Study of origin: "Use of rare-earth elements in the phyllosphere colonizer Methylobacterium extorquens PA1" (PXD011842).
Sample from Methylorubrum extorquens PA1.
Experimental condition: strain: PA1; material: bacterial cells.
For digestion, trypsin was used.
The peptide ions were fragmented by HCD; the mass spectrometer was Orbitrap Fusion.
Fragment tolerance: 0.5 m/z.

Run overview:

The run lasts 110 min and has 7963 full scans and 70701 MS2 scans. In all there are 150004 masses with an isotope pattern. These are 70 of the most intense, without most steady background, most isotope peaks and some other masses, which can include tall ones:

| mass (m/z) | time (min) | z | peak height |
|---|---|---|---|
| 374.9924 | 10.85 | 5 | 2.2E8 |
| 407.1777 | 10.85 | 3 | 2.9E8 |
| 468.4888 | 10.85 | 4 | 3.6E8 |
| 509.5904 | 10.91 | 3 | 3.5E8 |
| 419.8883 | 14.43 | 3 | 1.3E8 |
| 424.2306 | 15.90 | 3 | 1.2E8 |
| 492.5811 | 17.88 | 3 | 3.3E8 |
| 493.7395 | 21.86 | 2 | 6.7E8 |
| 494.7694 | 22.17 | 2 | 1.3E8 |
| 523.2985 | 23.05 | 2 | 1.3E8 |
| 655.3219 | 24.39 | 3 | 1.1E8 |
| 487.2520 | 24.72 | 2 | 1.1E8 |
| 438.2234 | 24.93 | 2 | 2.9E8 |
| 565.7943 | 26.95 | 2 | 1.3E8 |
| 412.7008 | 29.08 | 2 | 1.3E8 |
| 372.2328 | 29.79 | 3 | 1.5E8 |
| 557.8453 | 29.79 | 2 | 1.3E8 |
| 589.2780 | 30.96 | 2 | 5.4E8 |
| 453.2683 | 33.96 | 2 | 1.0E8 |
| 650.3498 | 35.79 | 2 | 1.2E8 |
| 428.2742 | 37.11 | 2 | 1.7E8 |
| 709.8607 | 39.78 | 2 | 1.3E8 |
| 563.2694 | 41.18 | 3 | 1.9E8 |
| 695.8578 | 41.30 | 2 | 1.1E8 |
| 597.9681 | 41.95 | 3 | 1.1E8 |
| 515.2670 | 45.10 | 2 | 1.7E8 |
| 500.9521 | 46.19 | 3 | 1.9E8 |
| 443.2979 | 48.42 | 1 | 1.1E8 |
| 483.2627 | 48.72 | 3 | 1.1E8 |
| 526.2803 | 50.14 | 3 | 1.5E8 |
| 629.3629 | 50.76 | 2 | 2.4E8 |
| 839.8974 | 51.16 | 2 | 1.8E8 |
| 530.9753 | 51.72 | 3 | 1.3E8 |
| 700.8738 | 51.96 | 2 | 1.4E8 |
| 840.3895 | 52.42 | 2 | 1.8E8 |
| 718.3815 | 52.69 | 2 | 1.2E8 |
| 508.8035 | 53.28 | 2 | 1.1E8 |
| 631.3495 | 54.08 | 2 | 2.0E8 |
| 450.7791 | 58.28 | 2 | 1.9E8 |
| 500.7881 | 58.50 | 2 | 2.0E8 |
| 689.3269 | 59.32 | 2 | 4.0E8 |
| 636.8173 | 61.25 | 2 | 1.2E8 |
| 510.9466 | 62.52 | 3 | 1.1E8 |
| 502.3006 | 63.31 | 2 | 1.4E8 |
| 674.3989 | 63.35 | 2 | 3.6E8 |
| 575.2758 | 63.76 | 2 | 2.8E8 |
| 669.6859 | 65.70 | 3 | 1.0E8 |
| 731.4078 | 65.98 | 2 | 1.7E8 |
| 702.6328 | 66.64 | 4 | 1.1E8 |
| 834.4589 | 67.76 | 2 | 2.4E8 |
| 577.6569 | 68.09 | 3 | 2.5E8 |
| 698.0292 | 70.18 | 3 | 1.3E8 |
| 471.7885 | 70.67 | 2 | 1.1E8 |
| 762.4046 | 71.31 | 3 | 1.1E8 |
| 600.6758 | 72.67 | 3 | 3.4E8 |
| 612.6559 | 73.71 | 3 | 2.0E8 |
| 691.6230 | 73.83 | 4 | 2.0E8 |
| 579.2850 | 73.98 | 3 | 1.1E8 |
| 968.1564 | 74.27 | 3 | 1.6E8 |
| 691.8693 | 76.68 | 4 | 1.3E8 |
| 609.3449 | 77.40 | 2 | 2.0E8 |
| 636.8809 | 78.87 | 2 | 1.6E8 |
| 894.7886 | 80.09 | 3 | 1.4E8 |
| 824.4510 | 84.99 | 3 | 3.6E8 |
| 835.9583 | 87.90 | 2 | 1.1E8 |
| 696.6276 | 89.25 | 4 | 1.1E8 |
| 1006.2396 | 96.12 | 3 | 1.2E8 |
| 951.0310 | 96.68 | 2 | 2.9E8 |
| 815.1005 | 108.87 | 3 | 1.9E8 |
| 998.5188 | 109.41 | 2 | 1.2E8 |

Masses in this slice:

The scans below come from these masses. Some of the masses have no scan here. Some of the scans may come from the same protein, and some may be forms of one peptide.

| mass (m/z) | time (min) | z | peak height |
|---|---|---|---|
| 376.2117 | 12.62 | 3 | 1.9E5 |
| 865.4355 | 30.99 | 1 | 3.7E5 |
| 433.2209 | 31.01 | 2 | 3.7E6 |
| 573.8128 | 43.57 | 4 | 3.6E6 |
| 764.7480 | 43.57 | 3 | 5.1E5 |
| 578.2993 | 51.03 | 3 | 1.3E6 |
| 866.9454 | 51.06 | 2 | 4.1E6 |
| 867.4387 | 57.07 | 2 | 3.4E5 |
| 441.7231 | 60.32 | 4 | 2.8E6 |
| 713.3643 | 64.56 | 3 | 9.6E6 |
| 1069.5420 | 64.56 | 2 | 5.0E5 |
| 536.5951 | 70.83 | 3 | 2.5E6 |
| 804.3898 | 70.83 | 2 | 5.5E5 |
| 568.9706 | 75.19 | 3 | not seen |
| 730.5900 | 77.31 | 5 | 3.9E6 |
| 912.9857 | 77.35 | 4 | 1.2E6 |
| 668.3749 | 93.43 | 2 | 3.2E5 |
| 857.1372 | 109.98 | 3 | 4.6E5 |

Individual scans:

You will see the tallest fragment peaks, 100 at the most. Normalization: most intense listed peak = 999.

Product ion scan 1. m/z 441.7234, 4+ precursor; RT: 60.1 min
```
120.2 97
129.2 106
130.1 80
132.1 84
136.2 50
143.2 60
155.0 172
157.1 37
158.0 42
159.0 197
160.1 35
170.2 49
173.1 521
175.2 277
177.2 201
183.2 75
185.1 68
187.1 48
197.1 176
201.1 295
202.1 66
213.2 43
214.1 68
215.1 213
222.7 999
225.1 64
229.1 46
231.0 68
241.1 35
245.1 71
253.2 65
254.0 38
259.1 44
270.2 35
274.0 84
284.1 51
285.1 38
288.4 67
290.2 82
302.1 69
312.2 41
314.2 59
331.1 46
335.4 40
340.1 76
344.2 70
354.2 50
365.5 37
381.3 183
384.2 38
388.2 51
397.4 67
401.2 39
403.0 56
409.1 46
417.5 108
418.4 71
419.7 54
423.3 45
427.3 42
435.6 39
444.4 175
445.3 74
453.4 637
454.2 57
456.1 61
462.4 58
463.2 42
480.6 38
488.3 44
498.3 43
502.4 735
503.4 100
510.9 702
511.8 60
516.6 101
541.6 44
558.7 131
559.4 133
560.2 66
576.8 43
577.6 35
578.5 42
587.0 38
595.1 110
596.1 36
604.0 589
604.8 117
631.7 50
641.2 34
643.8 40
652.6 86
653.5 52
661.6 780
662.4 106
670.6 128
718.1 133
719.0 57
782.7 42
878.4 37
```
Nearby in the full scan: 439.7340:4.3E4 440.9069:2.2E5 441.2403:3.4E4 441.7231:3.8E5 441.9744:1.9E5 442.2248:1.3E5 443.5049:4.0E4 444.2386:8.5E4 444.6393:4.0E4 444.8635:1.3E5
Fragment annotation:
| m/z | ion |
|---|---|
| 175.2 | y1 |
| 444.4 | y3 |
| 222.7 | y3 2+ |
| 559.4 | y4 |
| 453.4 | y7 2+ |
| 510.9 | y8 2+ |
| 604.0 | y9 2+ |
| 661.6 | y10 2+ |
| 718.1 | y11 2+ |
| 201.1 | b2 |
| 183.2 | b2-H2O |
| 312.2 | b3-H2O |
| 173.1 | a2 |
| 652.6 | y10-H2O 2+ or b11-NH3 2+ |
| 120.2 | immonium F |
| 159.0 | immonium W |
Possible identities: {"AEEIDWDAFKDIRR": 0.99}
Source protein: 4-hydroxy-3-methylbut-2-enyl diphosphate reductase (ispH, A0A1P8QTY5, Methylorubrum extorquens)

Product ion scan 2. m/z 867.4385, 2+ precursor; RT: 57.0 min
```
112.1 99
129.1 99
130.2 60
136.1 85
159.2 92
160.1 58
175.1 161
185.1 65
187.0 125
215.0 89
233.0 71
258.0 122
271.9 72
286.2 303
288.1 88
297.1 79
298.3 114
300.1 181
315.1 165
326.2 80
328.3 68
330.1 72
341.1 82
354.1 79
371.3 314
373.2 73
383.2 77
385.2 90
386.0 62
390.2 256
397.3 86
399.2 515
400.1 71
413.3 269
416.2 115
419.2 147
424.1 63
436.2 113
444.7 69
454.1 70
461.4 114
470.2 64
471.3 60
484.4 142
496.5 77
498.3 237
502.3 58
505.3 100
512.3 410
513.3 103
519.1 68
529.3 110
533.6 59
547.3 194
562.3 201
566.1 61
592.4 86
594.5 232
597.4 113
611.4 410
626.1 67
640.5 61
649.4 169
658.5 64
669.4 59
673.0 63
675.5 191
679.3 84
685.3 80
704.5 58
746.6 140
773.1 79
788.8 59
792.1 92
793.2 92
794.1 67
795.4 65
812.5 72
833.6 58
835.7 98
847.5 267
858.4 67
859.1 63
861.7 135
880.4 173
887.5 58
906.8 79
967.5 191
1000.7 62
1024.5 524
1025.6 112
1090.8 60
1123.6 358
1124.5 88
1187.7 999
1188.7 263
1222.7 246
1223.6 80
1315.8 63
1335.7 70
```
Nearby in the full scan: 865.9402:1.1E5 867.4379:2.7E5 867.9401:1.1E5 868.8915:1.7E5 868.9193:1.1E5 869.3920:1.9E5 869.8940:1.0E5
Fragment annotation:
| m/z | ion |
|---|---|
| 175.1 | y1 |
| 390.2 | y3 |
| 505.3 | y4 |
| 592.4 | y5 |
| 679.3 | y6 |
| 880.4 | y8 |
| 967.5 | y9 |
| 1024.5 | y10 |
| 1123.6 | y11 |
| 562.3 | y11 2+ |
| 1222.7 | y12 |
| 1335.7 | y13 |
| 215.0 | b2 |
| 286.2 | b3 |
| 399.2 | b4 |
| 512.3 | b5 |
| 611.4 | b6 |
| 373.2 | y3-NH3 |
| 187.0 | a2 |
| 371.3 | a4 |
| 484.4 | y9 2+ or a5 |
| 400.1 | b4 isotope |
| 513.3 | b5 isotope |
| 1025.6 | y10 isotope |
| 1124.5 | y11 isotope |
| 1223.6 | y12 isotope |
Possible identities: {"VDALIVVGSSNSSN(deam)SQR": 0.98}
Source protein: 4-hydroxy-3-methylbut-2-enyl diphosphate reductase (ispH, A0A1P8QTY5, Methylorubrum extorquens)

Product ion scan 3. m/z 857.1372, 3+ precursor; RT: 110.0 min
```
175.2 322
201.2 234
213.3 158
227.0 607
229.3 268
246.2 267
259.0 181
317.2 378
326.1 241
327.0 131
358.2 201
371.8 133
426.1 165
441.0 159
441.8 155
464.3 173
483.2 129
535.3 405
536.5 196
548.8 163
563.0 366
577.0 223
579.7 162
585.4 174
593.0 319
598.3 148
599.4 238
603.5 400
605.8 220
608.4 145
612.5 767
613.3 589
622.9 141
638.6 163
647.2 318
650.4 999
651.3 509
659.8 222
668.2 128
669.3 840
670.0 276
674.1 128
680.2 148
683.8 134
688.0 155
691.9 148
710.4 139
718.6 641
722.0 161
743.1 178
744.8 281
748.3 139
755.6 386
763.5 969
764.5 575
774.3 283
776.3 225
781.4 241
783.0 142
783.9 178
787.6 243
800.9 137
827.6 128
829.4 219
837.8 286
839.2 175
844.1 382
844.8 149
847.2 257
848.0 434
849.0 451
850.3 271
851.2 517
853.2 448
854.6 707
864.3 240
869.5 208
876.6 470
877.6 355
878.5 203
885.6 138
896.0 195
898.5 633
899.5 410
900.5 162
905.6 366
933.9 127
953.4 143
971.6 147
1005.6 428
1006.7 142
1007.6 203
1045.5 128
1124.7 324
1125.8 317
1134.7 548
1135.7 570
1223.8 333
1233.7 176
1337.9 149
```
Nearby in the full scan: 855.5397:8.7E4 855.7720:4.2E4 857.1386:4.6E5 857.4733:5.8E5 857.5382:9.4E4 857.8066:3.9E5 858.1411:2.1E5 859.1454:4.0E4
Fragment annotation:
| m/z | ion |
|---|---|
| 175.2 | y1 |
| 246.2 | y2 |
| 317.2 | y3 |
| 464.3 | y4 |
| 535.3 | y5 |
| 650.4 | y6 |
| 763.5 | y7 |
| 876.6 | y8 |
| 1005.6 | y9 |
| 1134.7 | y10 |
| 1233.7 | y11 |
| 674.1 | y12 2+ |
| 898.5 | b10 |
| 1124.7 | b12 |
| 563.0 | b12 2+ |
| 1223.8 | b13 |
| 718.6 | b15 2+ |
| 783.0 | b16 2+ |
| 612.5 | b6 or b13 2+ |
| 669.3 | b14 2+ or b7 |
| 827.6 | b9 or y15-H2O 2+ |
| 851.2 | precursor-H2O 3+ |
| 651.3 | y6 isotope |
| 764.5 | y7 isotope |
| 899.5 | b10 isotope |
| 1006.7 | y9 isotope |
Possible identities: {"RLGLTAGASAPEVLVEEIIDAFAAR": 0.99}
Source protein: 4-hydroxy-3-methylbut-2-enyl diphosphate reductase (ispH, A0A1P8QTY5, Methylorubrum extorquens)

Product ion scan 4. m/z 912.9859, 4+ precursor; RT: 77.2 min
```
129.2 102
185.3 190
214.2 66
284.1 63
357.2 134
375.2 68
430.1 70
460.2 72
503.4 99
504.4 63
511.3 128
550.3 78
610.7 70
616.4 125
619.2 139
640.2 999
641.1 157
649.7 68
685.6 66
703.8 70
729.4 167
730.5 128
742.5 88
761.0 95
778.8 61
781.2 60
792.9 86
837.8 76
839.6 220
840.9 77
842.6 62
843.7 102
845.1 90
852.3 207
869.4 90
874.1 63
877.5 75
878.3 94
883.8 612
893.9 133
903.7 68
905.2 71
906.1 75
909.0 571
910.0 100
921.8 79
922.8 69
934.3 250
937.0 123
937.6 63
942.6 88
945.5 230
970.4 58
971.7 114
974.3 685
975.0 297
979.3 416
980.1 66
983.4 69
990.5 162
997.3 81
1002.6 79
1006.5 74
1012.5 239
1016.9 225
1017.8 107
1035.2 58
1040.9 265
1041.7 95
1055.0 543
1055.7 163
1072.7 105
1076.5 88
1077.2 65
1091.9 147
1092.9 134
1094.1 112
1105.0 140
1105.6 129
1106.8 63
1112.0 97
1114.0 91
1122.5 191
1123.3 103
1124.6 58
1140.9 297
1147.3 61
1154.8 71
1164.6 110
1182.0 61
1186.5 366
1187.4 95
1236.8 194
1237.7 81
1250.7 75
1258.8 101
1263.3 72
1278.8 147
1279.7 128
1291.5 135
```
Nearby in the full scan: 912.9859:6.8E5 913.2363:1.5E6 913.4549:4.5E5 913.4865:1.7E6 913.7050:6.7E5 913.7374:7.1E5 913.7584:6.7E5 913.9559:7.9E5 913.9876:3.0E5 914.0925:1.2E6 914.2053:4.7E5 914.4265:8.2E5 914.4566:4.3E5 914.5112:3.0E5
Fragment annotation:
| m/z | ion |
|---|---|
| 503.4 | y4 |
| 616.4 | y5 |
| 729.4 | y6 |
| 842.6 | y7 |
| 971.7 | y8 |
| 1278.8 | y11 |
| 640.2 | y11 2+ |
| 974.3 | y18 2+ |
| 1140.9 | y21 2+ |
| 761.0 | y21 3+ |
| 979.3 | y27 3+ |
| 1055.0 | y29 3+ |
| 375.2 | b4 |
| 1002.6 | b10 |
| 1122.5 | b22 2+ |
| 1186.5 | b23 2+ |
| 357.2 | b4-H2O |
| 869.4 | b9-H2O |
| 1055.7 | b21-H2O 2+ |
| 460.2 | a5 |
| 1164.6 | y32 3+ or y10-NH3 |
| 1279.7 | y11 isotope |
Possible identities: {"SADTINLTADPNRVPHPAVTGDKPPLEILLC(cam)APR": 0.99}
Source protein: 4-hydroxy-3-methylbut-2-enyl diphosphate reductase (ispH, A0A1P8QTY5, Methylorubrum extorquens)

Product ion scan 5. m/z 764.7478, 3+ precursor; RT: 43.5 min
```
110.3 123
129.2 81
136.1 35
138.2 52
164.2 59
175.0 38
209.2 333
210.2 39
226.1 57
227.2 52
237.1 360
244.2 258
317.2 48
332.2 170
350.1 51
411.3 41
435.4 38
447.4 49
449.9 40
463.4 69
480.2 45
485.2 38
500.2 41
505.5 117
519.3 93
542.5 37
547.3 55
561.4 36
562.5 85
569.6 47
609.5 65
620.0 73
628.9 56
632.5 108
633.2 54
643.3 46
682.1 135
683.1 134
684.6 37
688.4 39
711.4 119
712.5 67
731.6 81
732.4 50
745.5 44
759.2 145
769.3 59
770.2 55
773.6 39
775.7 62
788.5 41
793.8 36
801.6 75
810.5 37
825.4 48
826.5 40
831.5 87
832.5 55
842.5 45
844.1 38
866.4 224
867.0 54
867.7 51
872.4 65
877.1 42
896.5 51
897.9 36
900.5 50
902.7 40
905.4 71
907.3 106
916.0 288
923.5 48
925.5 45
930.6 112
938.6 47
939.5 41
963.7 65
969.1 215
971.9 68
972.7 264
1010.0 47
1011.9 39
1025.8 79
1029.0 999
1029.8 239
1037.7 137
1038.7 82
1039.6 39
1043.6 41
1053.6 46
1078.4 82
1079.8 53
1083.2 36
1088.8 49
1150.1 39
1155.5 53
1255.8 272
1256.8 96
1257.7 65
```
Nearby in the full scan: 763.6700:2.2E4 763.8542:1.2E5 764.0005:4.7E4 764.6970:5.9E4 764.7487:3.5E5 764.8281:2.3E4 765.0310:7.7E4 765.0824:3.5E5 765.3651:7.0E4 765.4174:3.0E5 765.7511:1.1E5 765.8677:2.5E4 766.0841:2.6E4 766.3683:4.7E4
Fragment annotation:
| m/z | ion |
|---|---|
| 244.2 | y2 |
| 542.5 | y5 |
| 831.5 | y8 |
| 930.6 | y9 |
| 1255.8 | y12 |
| 866.4 | y17 2+ |
| 1029.0 | y20 2+ |
| 1078.4 | y21 2+ |
| 237.1 | b2 |
| 463.4 | b4 |
| 562.5 | b5 |
| 900.5 | b9 |
| 1037.7 | b10 |
| 519.3 | b10 2+ |
| 632.5 | b12 2+ |
| 682.1 | b13 2+ |
| 731.6 | b14 2+ |
| 129.2 | y1-H2O |
| 332.2 | b3-H2O |
| 209.2 | a2 |
| 759.2 | precursor-H2O 3+ |
| 832.5 | y8 isotope |
| 1038.7 | b10 isotope |
| 1256.8 | y12 isotope |
Possible identities: {"HVLLVGHSGHPEVVGTMGQLPK": 0.98}
Source protein: 4-hydroxy-3-methylbut-2-enyl diphosphate reductase (ispH, A0A1P8QTY5, Methylorubrum extorquens)

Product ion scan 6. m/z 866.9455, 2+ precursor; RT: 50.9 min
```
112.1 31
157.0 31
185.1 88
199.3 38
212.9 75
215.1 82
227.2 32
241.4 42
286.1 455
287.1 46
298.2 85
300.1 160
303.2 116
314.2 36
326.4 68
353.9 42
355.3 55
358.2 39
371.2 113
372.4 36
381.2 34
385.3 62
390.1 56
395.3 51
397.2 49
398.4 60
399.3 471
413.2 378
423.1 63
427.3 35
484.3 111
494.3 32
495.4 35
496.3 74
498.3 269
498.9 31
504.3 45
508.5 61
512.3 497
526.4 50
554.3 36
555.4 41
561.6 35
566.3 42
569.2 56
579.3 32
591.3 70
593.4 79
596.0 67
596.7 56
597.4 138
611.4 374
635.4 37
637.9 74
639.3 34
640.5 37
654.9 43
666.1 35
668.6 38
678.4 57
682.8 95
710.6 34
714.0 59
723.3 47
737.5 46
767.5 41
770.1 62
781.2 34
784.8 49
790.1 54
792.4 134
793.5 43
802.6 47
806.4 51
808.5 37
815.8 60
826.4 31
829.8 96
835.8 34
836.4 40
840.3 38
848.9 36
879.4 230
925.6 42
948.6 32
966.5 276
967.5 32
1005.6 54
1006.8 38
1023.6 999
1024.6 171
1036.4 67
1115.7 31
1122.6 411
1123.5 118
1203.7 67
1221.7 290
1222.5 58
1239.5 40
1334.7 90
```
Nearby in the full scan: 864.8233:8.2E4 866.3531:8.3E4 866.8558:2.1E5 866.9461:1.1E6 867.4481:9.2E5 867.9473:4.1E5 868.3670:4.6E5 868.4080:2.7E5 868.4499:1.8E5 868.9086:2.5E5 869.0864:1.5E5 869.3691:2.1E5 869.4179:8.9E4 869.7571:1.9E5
Relative to scan 2, this peptide measures about 0.99 Da lighter. The peaks in common include scan 2's b2, b3, b4 and b6.
Fragment annotation:
| m/z | ion |
|---|---|
| 303.2 | y2 |
| 504.3 | y4 |
| 591.3 | y5 |
| 678.4 | y6 |
| 792.4 | y7 |
| 879.4 | y8 |
| 966.5 | y9 |
| 1023.6 | y10 |
| 1122.6 | y11 |
| 1221.7 | y12 |
| 1334.7 | y13 |
| 215.1 | b2 |
| 286.1 | b3 |
| 399.3 | b4 |
| 611.4 | b6 |
| 710.6 | b7 |
| 767.5 | b8 |
| 1005.6 | y10-H2O |
| 1203.7 | y12-H2O |
| 381.2 | b4-H2O |
| 494.3 | b5-H2O |
| 593.4 | b6-H2O |
| 836.4 | b9-H2O |
| 371.2 | a4 |
| 512.3 | b5 or y10 2+ |
| 793.5 | y7 isotope |
| 967.5 | y9 isotope |
| 1024.6 | y10 isotope |
| 1123.5 | y11 isotope |
| 1222.5 | y12 isotope |
Possible identities: {"VDALIVVGSSNSSNSQR": 0.99}
Source protein: 4-hydroxy-3-methylbut-2-enyl diphosphate reductase (ispH, A0A1P8QTY5, Methylorubrum extorquens)

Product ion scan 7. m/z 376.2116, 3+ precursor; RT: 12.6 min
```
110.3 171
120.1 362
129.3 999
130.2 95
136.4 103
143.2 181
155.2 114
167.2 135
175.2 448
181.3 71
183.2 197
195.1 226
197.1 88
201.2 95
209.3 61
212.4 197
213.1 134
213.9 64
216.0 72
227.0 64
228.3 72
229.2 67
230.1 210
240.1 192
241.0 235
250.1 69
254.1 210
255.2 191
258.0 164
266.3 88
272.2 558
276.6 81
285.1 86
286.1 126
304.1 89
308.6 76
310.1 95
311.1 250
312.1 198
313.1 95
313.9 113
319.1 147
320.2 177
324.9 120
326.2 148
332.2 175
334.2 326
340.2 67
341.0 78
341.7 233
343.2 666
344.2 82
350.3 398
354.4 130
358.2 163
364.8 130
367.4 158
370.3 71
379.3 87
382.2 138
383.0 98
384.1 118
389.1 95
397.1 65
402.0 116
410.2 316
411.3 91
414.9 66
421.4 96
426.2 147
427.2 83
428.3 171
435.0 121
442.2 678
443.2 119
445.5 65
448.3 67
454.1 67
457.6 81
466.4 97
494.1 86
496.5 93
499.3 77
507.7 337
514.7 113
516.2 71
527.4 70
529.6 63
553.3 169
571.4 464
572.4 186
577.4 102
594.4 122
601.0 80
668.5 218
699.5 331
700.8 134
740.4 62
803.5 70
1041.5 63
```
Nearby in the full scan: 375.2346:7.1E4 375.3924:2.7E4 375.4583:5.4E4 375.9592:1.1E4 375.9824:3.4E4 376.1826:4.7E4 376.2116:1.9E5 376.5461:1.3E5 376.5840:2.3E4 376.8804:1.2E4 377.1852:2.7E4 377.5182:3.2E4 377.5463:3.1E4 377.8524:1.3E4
Fragment annotation:
| m/z | ion |
|---|---|
| 175.2 | y1 |
| 272.2 | y2 |
| 343.2 | y3 |
| 442.2 | y4 |
| 571.4 | y5 |
| 286.1 | y5 2+ |
| 699.5 | y6 |
| 350.3 | y6 2+ |
| 326.2 | y3-NH3 |
| 410.2 | b4-H2O |
| 428.3 | b4 or b8 2+ |
| 370.3 | precursor-H2O 3+ |
| 411.3 | b4-H2O isotope |
| 443.2 | y4 isotope |
| 572.4 | y5 isotope |
Possible identities: {"QEAVKEVAPR": 0.99}
Source protein: 4-hydroxy-3-methylbut-2-enyl diphosphate reductase (ispH, A0A1P8QTY5, Methylorubrum extorquens)

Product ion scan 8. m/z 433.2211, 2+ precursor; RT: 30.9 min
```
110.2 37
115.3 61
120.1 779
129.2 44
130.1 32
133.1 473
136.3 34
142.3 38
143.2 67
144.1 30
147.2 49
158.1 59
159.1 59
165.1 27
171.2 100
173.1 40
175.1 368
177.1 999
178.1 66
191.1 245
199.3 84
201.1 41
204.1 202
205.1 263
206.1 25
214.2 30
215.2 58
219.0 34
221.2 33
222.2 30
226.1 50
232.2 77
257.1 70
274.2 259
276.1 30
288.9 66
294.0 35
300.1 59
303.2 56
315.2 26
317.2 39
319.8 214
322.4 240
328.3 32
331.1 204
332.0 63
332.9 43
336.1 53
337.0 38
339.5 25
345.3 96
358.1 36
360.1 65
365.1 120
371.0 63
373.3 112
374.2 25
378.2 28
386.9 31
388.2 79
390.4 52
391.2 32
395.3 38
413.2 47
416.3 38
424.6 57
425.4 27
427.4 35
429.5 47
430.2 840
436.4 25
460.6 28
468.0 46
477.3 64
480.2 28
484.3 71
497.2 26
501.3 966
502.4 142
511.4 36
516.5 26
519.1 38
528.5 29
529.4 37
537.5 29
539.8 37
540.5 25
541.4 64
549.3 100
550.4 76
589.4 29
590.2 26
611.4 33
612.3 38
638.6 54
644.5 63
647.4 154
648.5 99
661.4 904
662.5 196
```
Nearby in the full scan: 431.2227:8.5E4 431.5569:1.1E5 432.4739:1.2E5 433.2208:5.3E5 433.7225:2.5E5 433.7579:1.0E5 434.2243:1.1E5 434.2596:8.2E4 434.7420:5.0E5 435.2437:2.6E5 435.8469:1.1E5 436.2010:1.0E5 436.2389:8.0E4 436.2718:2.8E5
Fragment annotation:
| m/z | ion |
|---|---|
| 175.1 | y1 |
| 274.2 | y2 |
| 373.3 | y3 |
| 430.2 | y4 |
| 501.3 | y5 |
| 661.4 | y6 |
| 205.1 | b2 |
| 365.1 | b3 |
| 158.1 | y1-NH3 |
| 177.1 | a2 |
| 120.1 | immonium F |
| 374.2 | y3 isotope |
| 502.4 | y5 isotope |
| 662.5 | y6 isotope |
Possible identities: {"GFC(cam)AGVVR": 0.99}
Source protein: 4-hydroxy-3-methylbut-2-enyl diphosphate reductase (ispH, A0A1P8QTY5, Methylorubrum extorquens)

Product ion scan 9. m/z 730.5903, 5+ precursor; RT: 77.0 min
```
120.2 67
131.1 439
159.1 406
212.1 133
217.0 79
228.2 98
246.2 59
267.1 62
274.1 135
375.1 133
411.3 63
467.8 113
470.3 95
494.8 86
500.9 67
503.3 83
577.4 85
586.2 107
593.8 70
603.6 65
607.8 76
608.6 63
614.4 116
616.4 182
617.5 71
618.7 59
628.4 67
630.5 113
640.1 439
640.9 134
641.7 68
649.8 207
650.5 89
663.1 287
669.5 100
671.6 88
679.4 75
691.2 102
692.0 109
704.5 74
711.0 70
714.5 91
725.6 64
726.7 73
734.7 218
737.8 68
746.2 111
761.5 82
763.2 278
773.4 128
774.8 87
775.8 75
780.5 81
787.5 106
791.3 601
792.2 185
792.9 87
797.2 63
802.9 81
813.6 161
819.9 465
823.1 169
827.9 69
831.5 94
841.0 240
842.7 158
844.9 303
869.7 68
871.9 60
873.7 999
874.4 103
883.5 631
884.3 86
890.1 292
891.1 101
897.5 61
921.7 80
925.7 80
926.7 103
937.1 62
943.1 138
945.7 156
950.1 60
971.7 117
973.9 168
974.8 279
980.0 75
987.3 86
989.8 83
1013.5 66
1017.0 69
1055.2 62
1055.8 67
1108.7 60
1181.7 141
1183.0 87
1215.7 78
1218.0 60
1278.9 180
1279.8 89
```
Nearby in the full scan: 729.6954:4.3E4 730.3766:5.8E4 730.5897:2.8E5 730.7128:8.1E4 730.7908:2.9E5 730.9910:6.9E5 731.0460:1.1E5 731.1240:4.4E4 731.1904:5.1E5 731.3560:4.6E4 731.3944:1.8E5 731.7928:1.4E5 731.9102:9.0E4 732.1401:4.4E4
The same neutral mass as scan 4, at another charge and at about the same time. Recurring here: scan 4's b4, y4, y5, y7, y8, y11 and y11 2+.
Fragment annotation:
| m/z | ion |
|---|---|
| 503.3 | y4 |
| 616.4 | y5 |
| 842.7 | y7 |
| 971.7 | y8 |
| 1181.7 | y10 |
| 1278.9 | y11 |
| 640.1 | y11 2+ |
| 890.1 | y16 2+ |
| 925.7 | y17 2+ |
| 883.5 | y24 3+ |
| 921.7 | y25 3+ |
| 159.1 | b2 |
| 274.1 | b3 |
| 375.1 | b4 |
| 791.3 | b23 3+ |
| 470.3 | b5-H2O |
| 131.1 | a2 |
| 246.2 | a3 |
| 617.5 | y5 isotope |
| 1279.8 | y11 isotope |
Possible identities: {"SADTINLTADPNRVPHPAVTGDKPPLEILLC(cam)APR": 0.99}
Source protein: 4-hydroxy-3-methylbut-2-enyl diphosphate reductase (ispH, A0A1P8QTY5, Methylorubrum extorquens)

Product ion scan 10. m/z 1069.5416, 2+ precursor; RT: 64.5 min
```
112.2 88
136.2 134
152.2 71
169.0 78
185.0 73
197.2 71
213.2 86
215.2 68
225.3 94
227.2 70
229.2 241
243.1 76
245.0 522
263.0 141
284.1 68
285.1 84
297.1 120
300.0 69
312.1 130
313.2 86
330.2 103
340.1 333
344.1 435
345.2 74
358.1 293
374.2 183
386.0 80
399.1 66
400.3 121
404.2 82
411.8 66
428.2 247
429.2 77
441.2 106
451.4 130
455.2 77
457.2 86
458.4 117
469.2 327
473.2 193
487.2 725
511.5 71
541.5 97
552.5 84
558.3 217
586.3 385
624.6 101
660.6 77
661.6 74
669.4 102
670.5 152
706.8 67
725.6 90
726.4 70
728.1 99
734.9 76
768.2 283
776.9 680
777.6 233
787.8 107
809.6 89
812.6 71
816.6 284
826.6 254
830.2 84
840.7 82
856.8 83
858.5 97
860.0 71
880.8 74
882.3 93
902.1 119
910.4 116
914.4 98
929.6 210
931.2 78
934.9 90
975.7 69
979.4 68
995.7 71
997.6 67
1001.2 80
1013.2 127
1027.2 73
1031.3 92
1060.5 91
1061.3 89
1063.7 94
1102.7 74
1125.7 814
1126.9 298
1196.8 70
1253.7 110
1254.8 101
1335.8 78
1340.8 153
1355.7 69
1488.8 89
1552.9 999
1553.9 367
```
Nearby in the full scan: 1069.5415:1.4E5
Fragment annotation:
| m/z | ion |
|---|---|
| 374.2 | y4 |
| 511.5 | y5 |
| 669.4 | y7 |
| 816.6 | y8 |
| 929.6 | y9 |
| 1125.7 | y11 |
| 1196.8 | y12 |
| 1253.7 | y13 |
| 1340.8 | y14 |
| 1552.9 | y16 |
| 776.9 | y16 2+ |
| 826.6 | y17 2+ |
| 243.1 | b2 |
| 358.1 | b3 |
| 487.2 | b4 |
| 586.3 | b5 |
| 225.3 | b2-H2O |
| 340.1 | b3-H2O |
| 469.2 | b4-H2O |
| 215.2 | a2 |
| 330.2 | a3 |
| 558.3 | a5 |
| 914.4 | a9 |
| 1060.5 | precursor-H2O 2+ |
| 1126.9 | y11 isotope |
| 1254.8 | y13 isotope |
| 1553.9 | y16 isotope |
Possible identities: {"ELDEVPDSGAPVIFSAHGVAK": 0.99}
Source protein: 4-hydroxy-3-methylbut-2-enyl diphosphate reductase (ispH, A0A1P8QTY5, Methylorubrum extorquens)

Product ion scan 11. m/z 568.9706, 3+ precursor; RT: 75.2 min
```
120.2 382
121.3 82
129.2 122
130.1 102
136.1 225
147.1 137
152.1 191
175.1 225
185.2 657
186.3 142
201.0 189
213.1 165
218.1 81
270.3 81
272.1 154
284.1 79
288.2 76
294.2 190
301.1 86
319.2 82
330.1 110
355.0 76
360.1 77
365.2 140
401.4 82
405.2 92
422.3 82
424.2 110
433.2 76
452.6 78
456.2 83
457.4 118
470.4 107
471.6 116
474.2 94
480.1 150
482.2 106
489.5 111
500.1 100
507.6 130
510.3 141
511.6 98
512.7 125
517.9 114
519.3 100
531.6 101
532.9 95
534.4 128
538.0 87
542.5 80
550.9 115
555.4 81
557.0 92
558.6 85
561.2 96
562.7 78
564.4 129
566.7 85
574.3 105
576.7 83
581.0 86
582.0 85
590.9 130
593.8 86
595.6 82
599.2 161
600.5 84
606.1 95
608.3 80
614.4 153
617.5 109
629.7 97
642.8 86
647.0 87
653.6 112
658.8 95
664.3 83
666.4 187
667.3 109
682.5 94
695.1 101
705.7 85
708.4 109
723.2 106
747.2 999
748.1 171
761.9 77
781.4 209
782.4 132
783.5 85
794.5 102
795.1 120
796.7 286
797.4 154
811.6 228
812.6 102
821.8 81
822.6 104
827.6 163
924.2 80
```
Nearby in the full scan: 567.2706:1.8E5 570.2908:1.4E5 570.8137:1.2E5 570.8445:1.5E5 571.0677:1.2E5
Fragment annotation:
| m/z | ion |
|---|---|
| 147.1 | y1 |
| 294.2 | y2 |
| 365.2 | y3 |
| 666.4 | y5 |
| 781.4 | y6 |
| 576.7 | y9 2+ |
| 747.2 | y12 2+ |
| 213.1 | b2 |
| 482.2 | b4 |
| 682.5 | b6 |
| 185.2 | a2 |
| 120.2 | immonium F |
| 782.4 | y6 isotope |
Possible identities: {"LVLRAEEIDWDAFK": 0.99}
Source protein: 4-hydroxy-3-methylbut-2-enyl diphosphate reductase (ispH, A0A1P8QTY5, Methylorubrum extorquens)

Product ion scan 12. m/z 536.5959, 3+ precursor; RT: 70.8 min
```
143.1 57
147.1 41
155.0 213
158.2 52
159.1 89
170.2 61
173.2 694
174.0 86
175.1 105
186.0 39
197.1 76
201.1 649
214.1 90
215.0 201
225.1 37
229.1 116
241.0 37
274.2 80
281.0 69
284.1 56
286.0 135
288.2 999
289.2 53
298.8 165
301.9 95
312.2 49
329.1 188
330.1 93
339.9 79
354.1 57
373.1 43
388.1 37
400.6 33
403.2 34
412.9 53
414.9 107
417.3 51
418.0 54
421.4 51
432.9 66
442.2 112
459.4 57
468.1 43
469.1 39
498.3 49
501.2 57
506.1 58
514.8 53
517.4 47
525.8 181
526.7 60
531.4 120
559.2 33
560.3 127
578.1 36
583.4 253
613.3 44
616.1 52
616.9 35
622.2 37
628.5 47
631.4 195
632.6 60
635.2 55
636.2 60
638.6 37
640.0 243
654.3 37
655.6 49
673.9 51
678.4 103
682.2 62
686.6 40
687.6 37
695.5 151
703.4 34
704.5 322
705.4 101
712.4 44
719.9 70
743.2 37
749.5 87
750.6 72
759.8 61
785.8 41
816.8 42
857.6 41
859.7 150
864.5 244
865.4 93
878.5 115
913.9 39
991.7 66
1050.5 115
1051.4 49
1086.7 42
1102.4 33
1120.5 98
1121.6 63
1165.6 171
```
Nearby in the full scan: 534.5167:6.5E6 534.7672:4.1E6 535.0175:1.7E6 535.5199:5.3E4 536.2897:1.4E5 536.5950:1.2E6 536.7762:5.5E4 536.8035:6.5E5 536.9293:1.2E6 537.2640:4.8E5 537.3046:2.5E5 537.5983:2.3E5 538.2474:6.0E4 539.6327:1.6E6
Against scan 1, this peptide measures about 156.10 Da lighter. Recurring here: that scan's b2 and y1. Shifted by that mass, divided by the ion's charge: that scan's y3 to 288.2 (y2 here), y4 to 403.2 (y3 here), y8 2+ to 432.9 (y7 2+ here), y9 2+ to 525.8 (y8 2+ here), y10 2+ to 583.4 (y9 2+ here).
Fragment annotation:
| m/z | ion |
|---|---|
| 175.1 | y1 |
| 288.2 | y2 |
| 403.2 | y3 |
| 531.4 | y4 |
| 678.4 | y5 |
| 749.5 | y6 |
| 864.5 | y7 |
| 432.9 | y7 2+ |
| 1050.5 | y8 |
| 525.8 | y8 2+ |
| 1165.6 | y9 |
| 583.4 | y9 2+ |
| 640.0 | y10 2+ |
| 704.5 | y11 2+ |
| 201.1 | b2 |
| 158.2 | y1-NH3 |
| 695.5 | y11-H2O 2+ |
| 173.2 | a2 |
| 159.1 | immonium W |
| 865.4 | y7 isotope |
| 1051.4 | y8 isotope |
Possible identities: {"AEEIDWDAFKDIR": 0.99}
Source protein: 4-hydroxy-3-methylbut-2-enyl diphosphate reductase (ispH, A0A1P8QTY5, Methylorubrum extorquens)

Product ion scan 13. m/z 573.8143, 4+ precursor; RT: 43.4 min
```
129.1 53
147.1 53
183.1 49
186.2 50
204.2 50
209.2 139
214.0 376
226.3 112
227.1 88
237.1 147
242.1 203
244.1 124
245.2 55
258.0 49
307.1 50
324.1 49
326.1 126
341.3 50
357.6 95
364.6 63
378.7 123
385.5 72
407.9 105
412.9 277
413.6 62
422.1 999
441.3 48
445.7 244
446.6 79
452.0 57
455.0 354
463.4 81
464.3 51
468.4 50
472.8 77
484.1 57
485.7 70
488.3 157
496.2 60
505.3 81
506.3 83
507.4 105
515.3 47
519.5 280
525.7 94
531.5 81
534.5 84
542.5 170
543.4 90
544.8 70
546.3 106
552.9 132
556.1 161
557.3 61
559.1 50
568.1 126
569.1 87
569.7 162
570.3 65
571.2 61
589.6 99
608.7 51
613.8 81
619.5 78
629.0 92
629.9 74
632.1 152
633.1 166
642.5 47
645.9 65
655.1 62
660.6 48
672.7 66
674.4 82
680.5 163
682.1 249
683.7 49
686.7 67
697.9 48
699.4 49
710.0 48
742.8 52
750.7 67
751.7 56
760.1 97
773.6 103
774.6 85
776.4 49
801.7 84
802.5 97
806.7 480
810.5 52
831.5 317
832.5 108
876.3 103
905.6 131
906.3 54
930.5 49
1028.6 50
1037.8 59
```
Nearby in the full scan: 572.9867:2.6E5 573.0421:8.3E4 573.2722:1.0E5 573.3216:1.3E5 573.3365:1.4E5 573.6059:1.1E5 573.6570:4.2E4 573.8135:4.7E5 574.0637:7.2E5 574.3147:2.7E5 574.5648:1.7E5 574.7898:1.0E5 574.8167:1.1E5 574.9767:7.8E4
The same neutral mass as scan 5, in a different charge state and at about the same time. Shared peaks include scan 5's b4, b10 2+, b13 2+, y2, y5, y8, y9 and y20 2+.
Fragment annotation:
| m/z | ion |
|---|---|
| 147.1 | y1 |
| 244.1 | y2 |
| 542.5 | y5 |
| 831.5 | y8 |
| 930.5 | y9 |
| 1028.6 | y20 2+ |
| 237.1 | b2 |
| 463.4 | b4 |
| 519.5 | b10 2+ |
| 568.1 | b11 2+ |
| 682.1 | b13 2+ |
| 455.0 | b13 3+ |
| 488.3 | b14 3+ |
| 810.5 | b16 2+ |
| 876.3 | b17 2+ |
| 129.1 | y1-H2O |
| 226.3 | y2-H2O |
| 209.2 | a2 |
| 422.1 | b12 3+ or b8 2+ |
| 760.1 | b15 2+ or y15-H2O 2+ |
| 569.7 | precursor-H2O 4+ |
| 832.5 | y8 isotope |
Possible identities: {"HVLLVGHSGHPEVVGTMGQLPK": 0.99}
Source protein: 4-hydroxy-3-methylbut-2-enyl diphosphate reductase (ispH, A0A1P8QTY5, Methylorubrum extorquens)

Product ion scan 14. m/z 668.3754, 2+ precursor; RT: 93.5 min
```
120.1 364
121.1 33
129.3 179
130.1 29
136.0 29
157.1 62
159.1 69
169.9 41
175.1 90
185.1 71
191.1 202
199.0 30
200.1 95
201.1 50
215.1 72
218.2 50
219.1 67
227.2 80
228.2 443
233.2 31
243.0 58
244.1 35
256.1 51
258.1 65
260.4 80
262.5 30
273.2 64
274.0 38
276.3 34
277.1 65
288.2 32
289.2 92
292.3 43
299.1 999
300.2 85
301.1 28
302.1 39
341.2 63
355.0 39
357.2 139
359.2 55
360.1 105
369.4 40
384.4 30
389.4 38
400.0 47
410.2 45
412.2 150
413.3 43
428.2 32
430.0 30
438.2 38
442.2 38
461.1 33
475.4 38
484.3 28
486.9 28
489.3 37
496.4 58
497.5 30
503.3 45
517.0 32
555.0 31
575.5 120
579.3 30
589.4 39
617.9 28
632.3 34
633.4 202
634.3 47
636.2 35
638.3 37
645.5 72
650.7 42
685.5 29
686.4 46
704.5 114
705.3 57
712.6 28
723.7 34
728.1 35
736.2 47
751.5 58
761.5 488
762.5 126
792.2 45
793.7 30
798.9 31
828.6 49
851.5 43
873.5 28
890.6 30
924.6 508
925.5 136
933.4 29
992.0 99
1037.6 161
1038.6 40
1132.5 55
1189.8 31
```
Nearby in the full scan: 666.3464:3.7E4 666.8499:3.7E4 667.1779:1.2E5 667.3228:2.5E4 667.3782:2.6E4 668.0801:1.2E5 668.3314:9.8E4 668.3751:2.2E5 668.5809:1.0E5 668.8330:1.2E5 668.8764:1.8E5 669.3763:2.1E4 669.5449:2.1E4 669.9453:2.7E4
Fragment annotation:
| m/z | ion |
|---|---|
| 175.1 | y1 |
| 633.4 | y5 |
| 704.5 | y6 |
| 761.5 | y7 |
| 924.6 | y8 |
| 1037.6 | y9 |
| 228.2 | b2 |
| 299.1 | b3 |
| 412.2 | b4 |
| 575.5 | b5 |
| 632.3 | b6 |
| 157.1 | y1-H2O |
| 200.1 | a2 |
| 413.3 | b4 isotope |
| 634.3 | y5 isotope |
| 705.3 | y6 isotope |
| 762.5 | y7 isotope |
| 925.5 | y8 isotope |
| 1038.6 | y9 isotope |
Possible identities: {"(carb)-ALAIYGAPVYVR": 0.85}
Source protein: 4-hydroxy-3-methylbut-2-enyl diphosphate reductase (ispH, A0A1P8QTY5, Methylorubrum extorquens)

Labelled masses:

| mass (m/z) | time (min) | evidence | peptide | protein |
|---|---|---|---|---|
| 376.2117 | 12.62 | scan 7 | QEAVKEVAPR | ispH |
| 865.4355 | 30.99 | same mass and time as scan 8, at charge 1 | GFC(cam)AGVVR | ispH |
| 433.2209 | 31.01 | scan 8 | GFC(cam)AGVVR | ispH |
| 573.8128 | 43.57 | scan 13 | HVLLVGHSGHPEVVGTMGQLPK | ispH |
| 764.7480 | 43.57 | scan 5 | HVLLVGHSGHPEVVGTMGQLPK | ispH |
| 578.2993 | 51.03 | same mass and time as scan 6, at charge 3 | VDALIVVGSSNSSNSQR | ispH |
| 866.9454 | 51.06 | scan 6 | VDALIVVGSSNSSNSQR | ispH |
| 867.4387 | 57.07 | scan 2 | VDALIVVGSSNSSN(deam)SQR | ispH |
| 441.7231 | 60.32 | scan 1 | AEEIDWDAFKDIRR | ispH |
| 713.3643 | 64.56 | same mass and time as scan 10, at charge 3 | ELDEVPDSGAPVIFSAHGVAK | ispH |
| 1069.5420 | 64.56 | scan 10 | ELDEVPDSGAPVIFSAHGVAK | ispH |
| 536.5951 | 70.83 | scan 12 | AEEIDWDAFKDIR | ispH |
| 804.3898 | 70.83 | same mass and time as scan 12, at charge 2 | AEEIDWDAFKDIR | ispH |
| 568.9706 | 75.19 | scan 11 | LVLRAEEIDWDAFK | ispH |
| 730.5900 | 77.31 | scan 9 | SADTINLTADPNRVPHPAVTGDKPPLEILLC(cam)APR | ispH |
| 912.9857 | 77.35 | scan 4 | SADTINLTADPNRVPHPAVTGDKPPLEILLC(cam)APR | ispH |
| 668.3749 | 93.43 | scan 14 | (carb)-ALAIYGAPVYVR | ispH |
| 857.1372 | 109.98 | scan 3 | RLGLTAGASAPEVLVEEIIDAFAAR | ispH |

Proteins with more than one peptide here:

- Scans 1, 2, 3, 4, 5, 6, 7, 8, 9, 10, 11, 12, 13 and 14: 11 peptides of 4-hydroxy-3-methylbut-2-enyl diphosphate reductase (ispH, A0A1P8QTY5, Methylorubrum extorquens). These scans cover residues 2-43, 51-62, 85-105, 142-163, 229-255 and 270-311 of its 340 residues.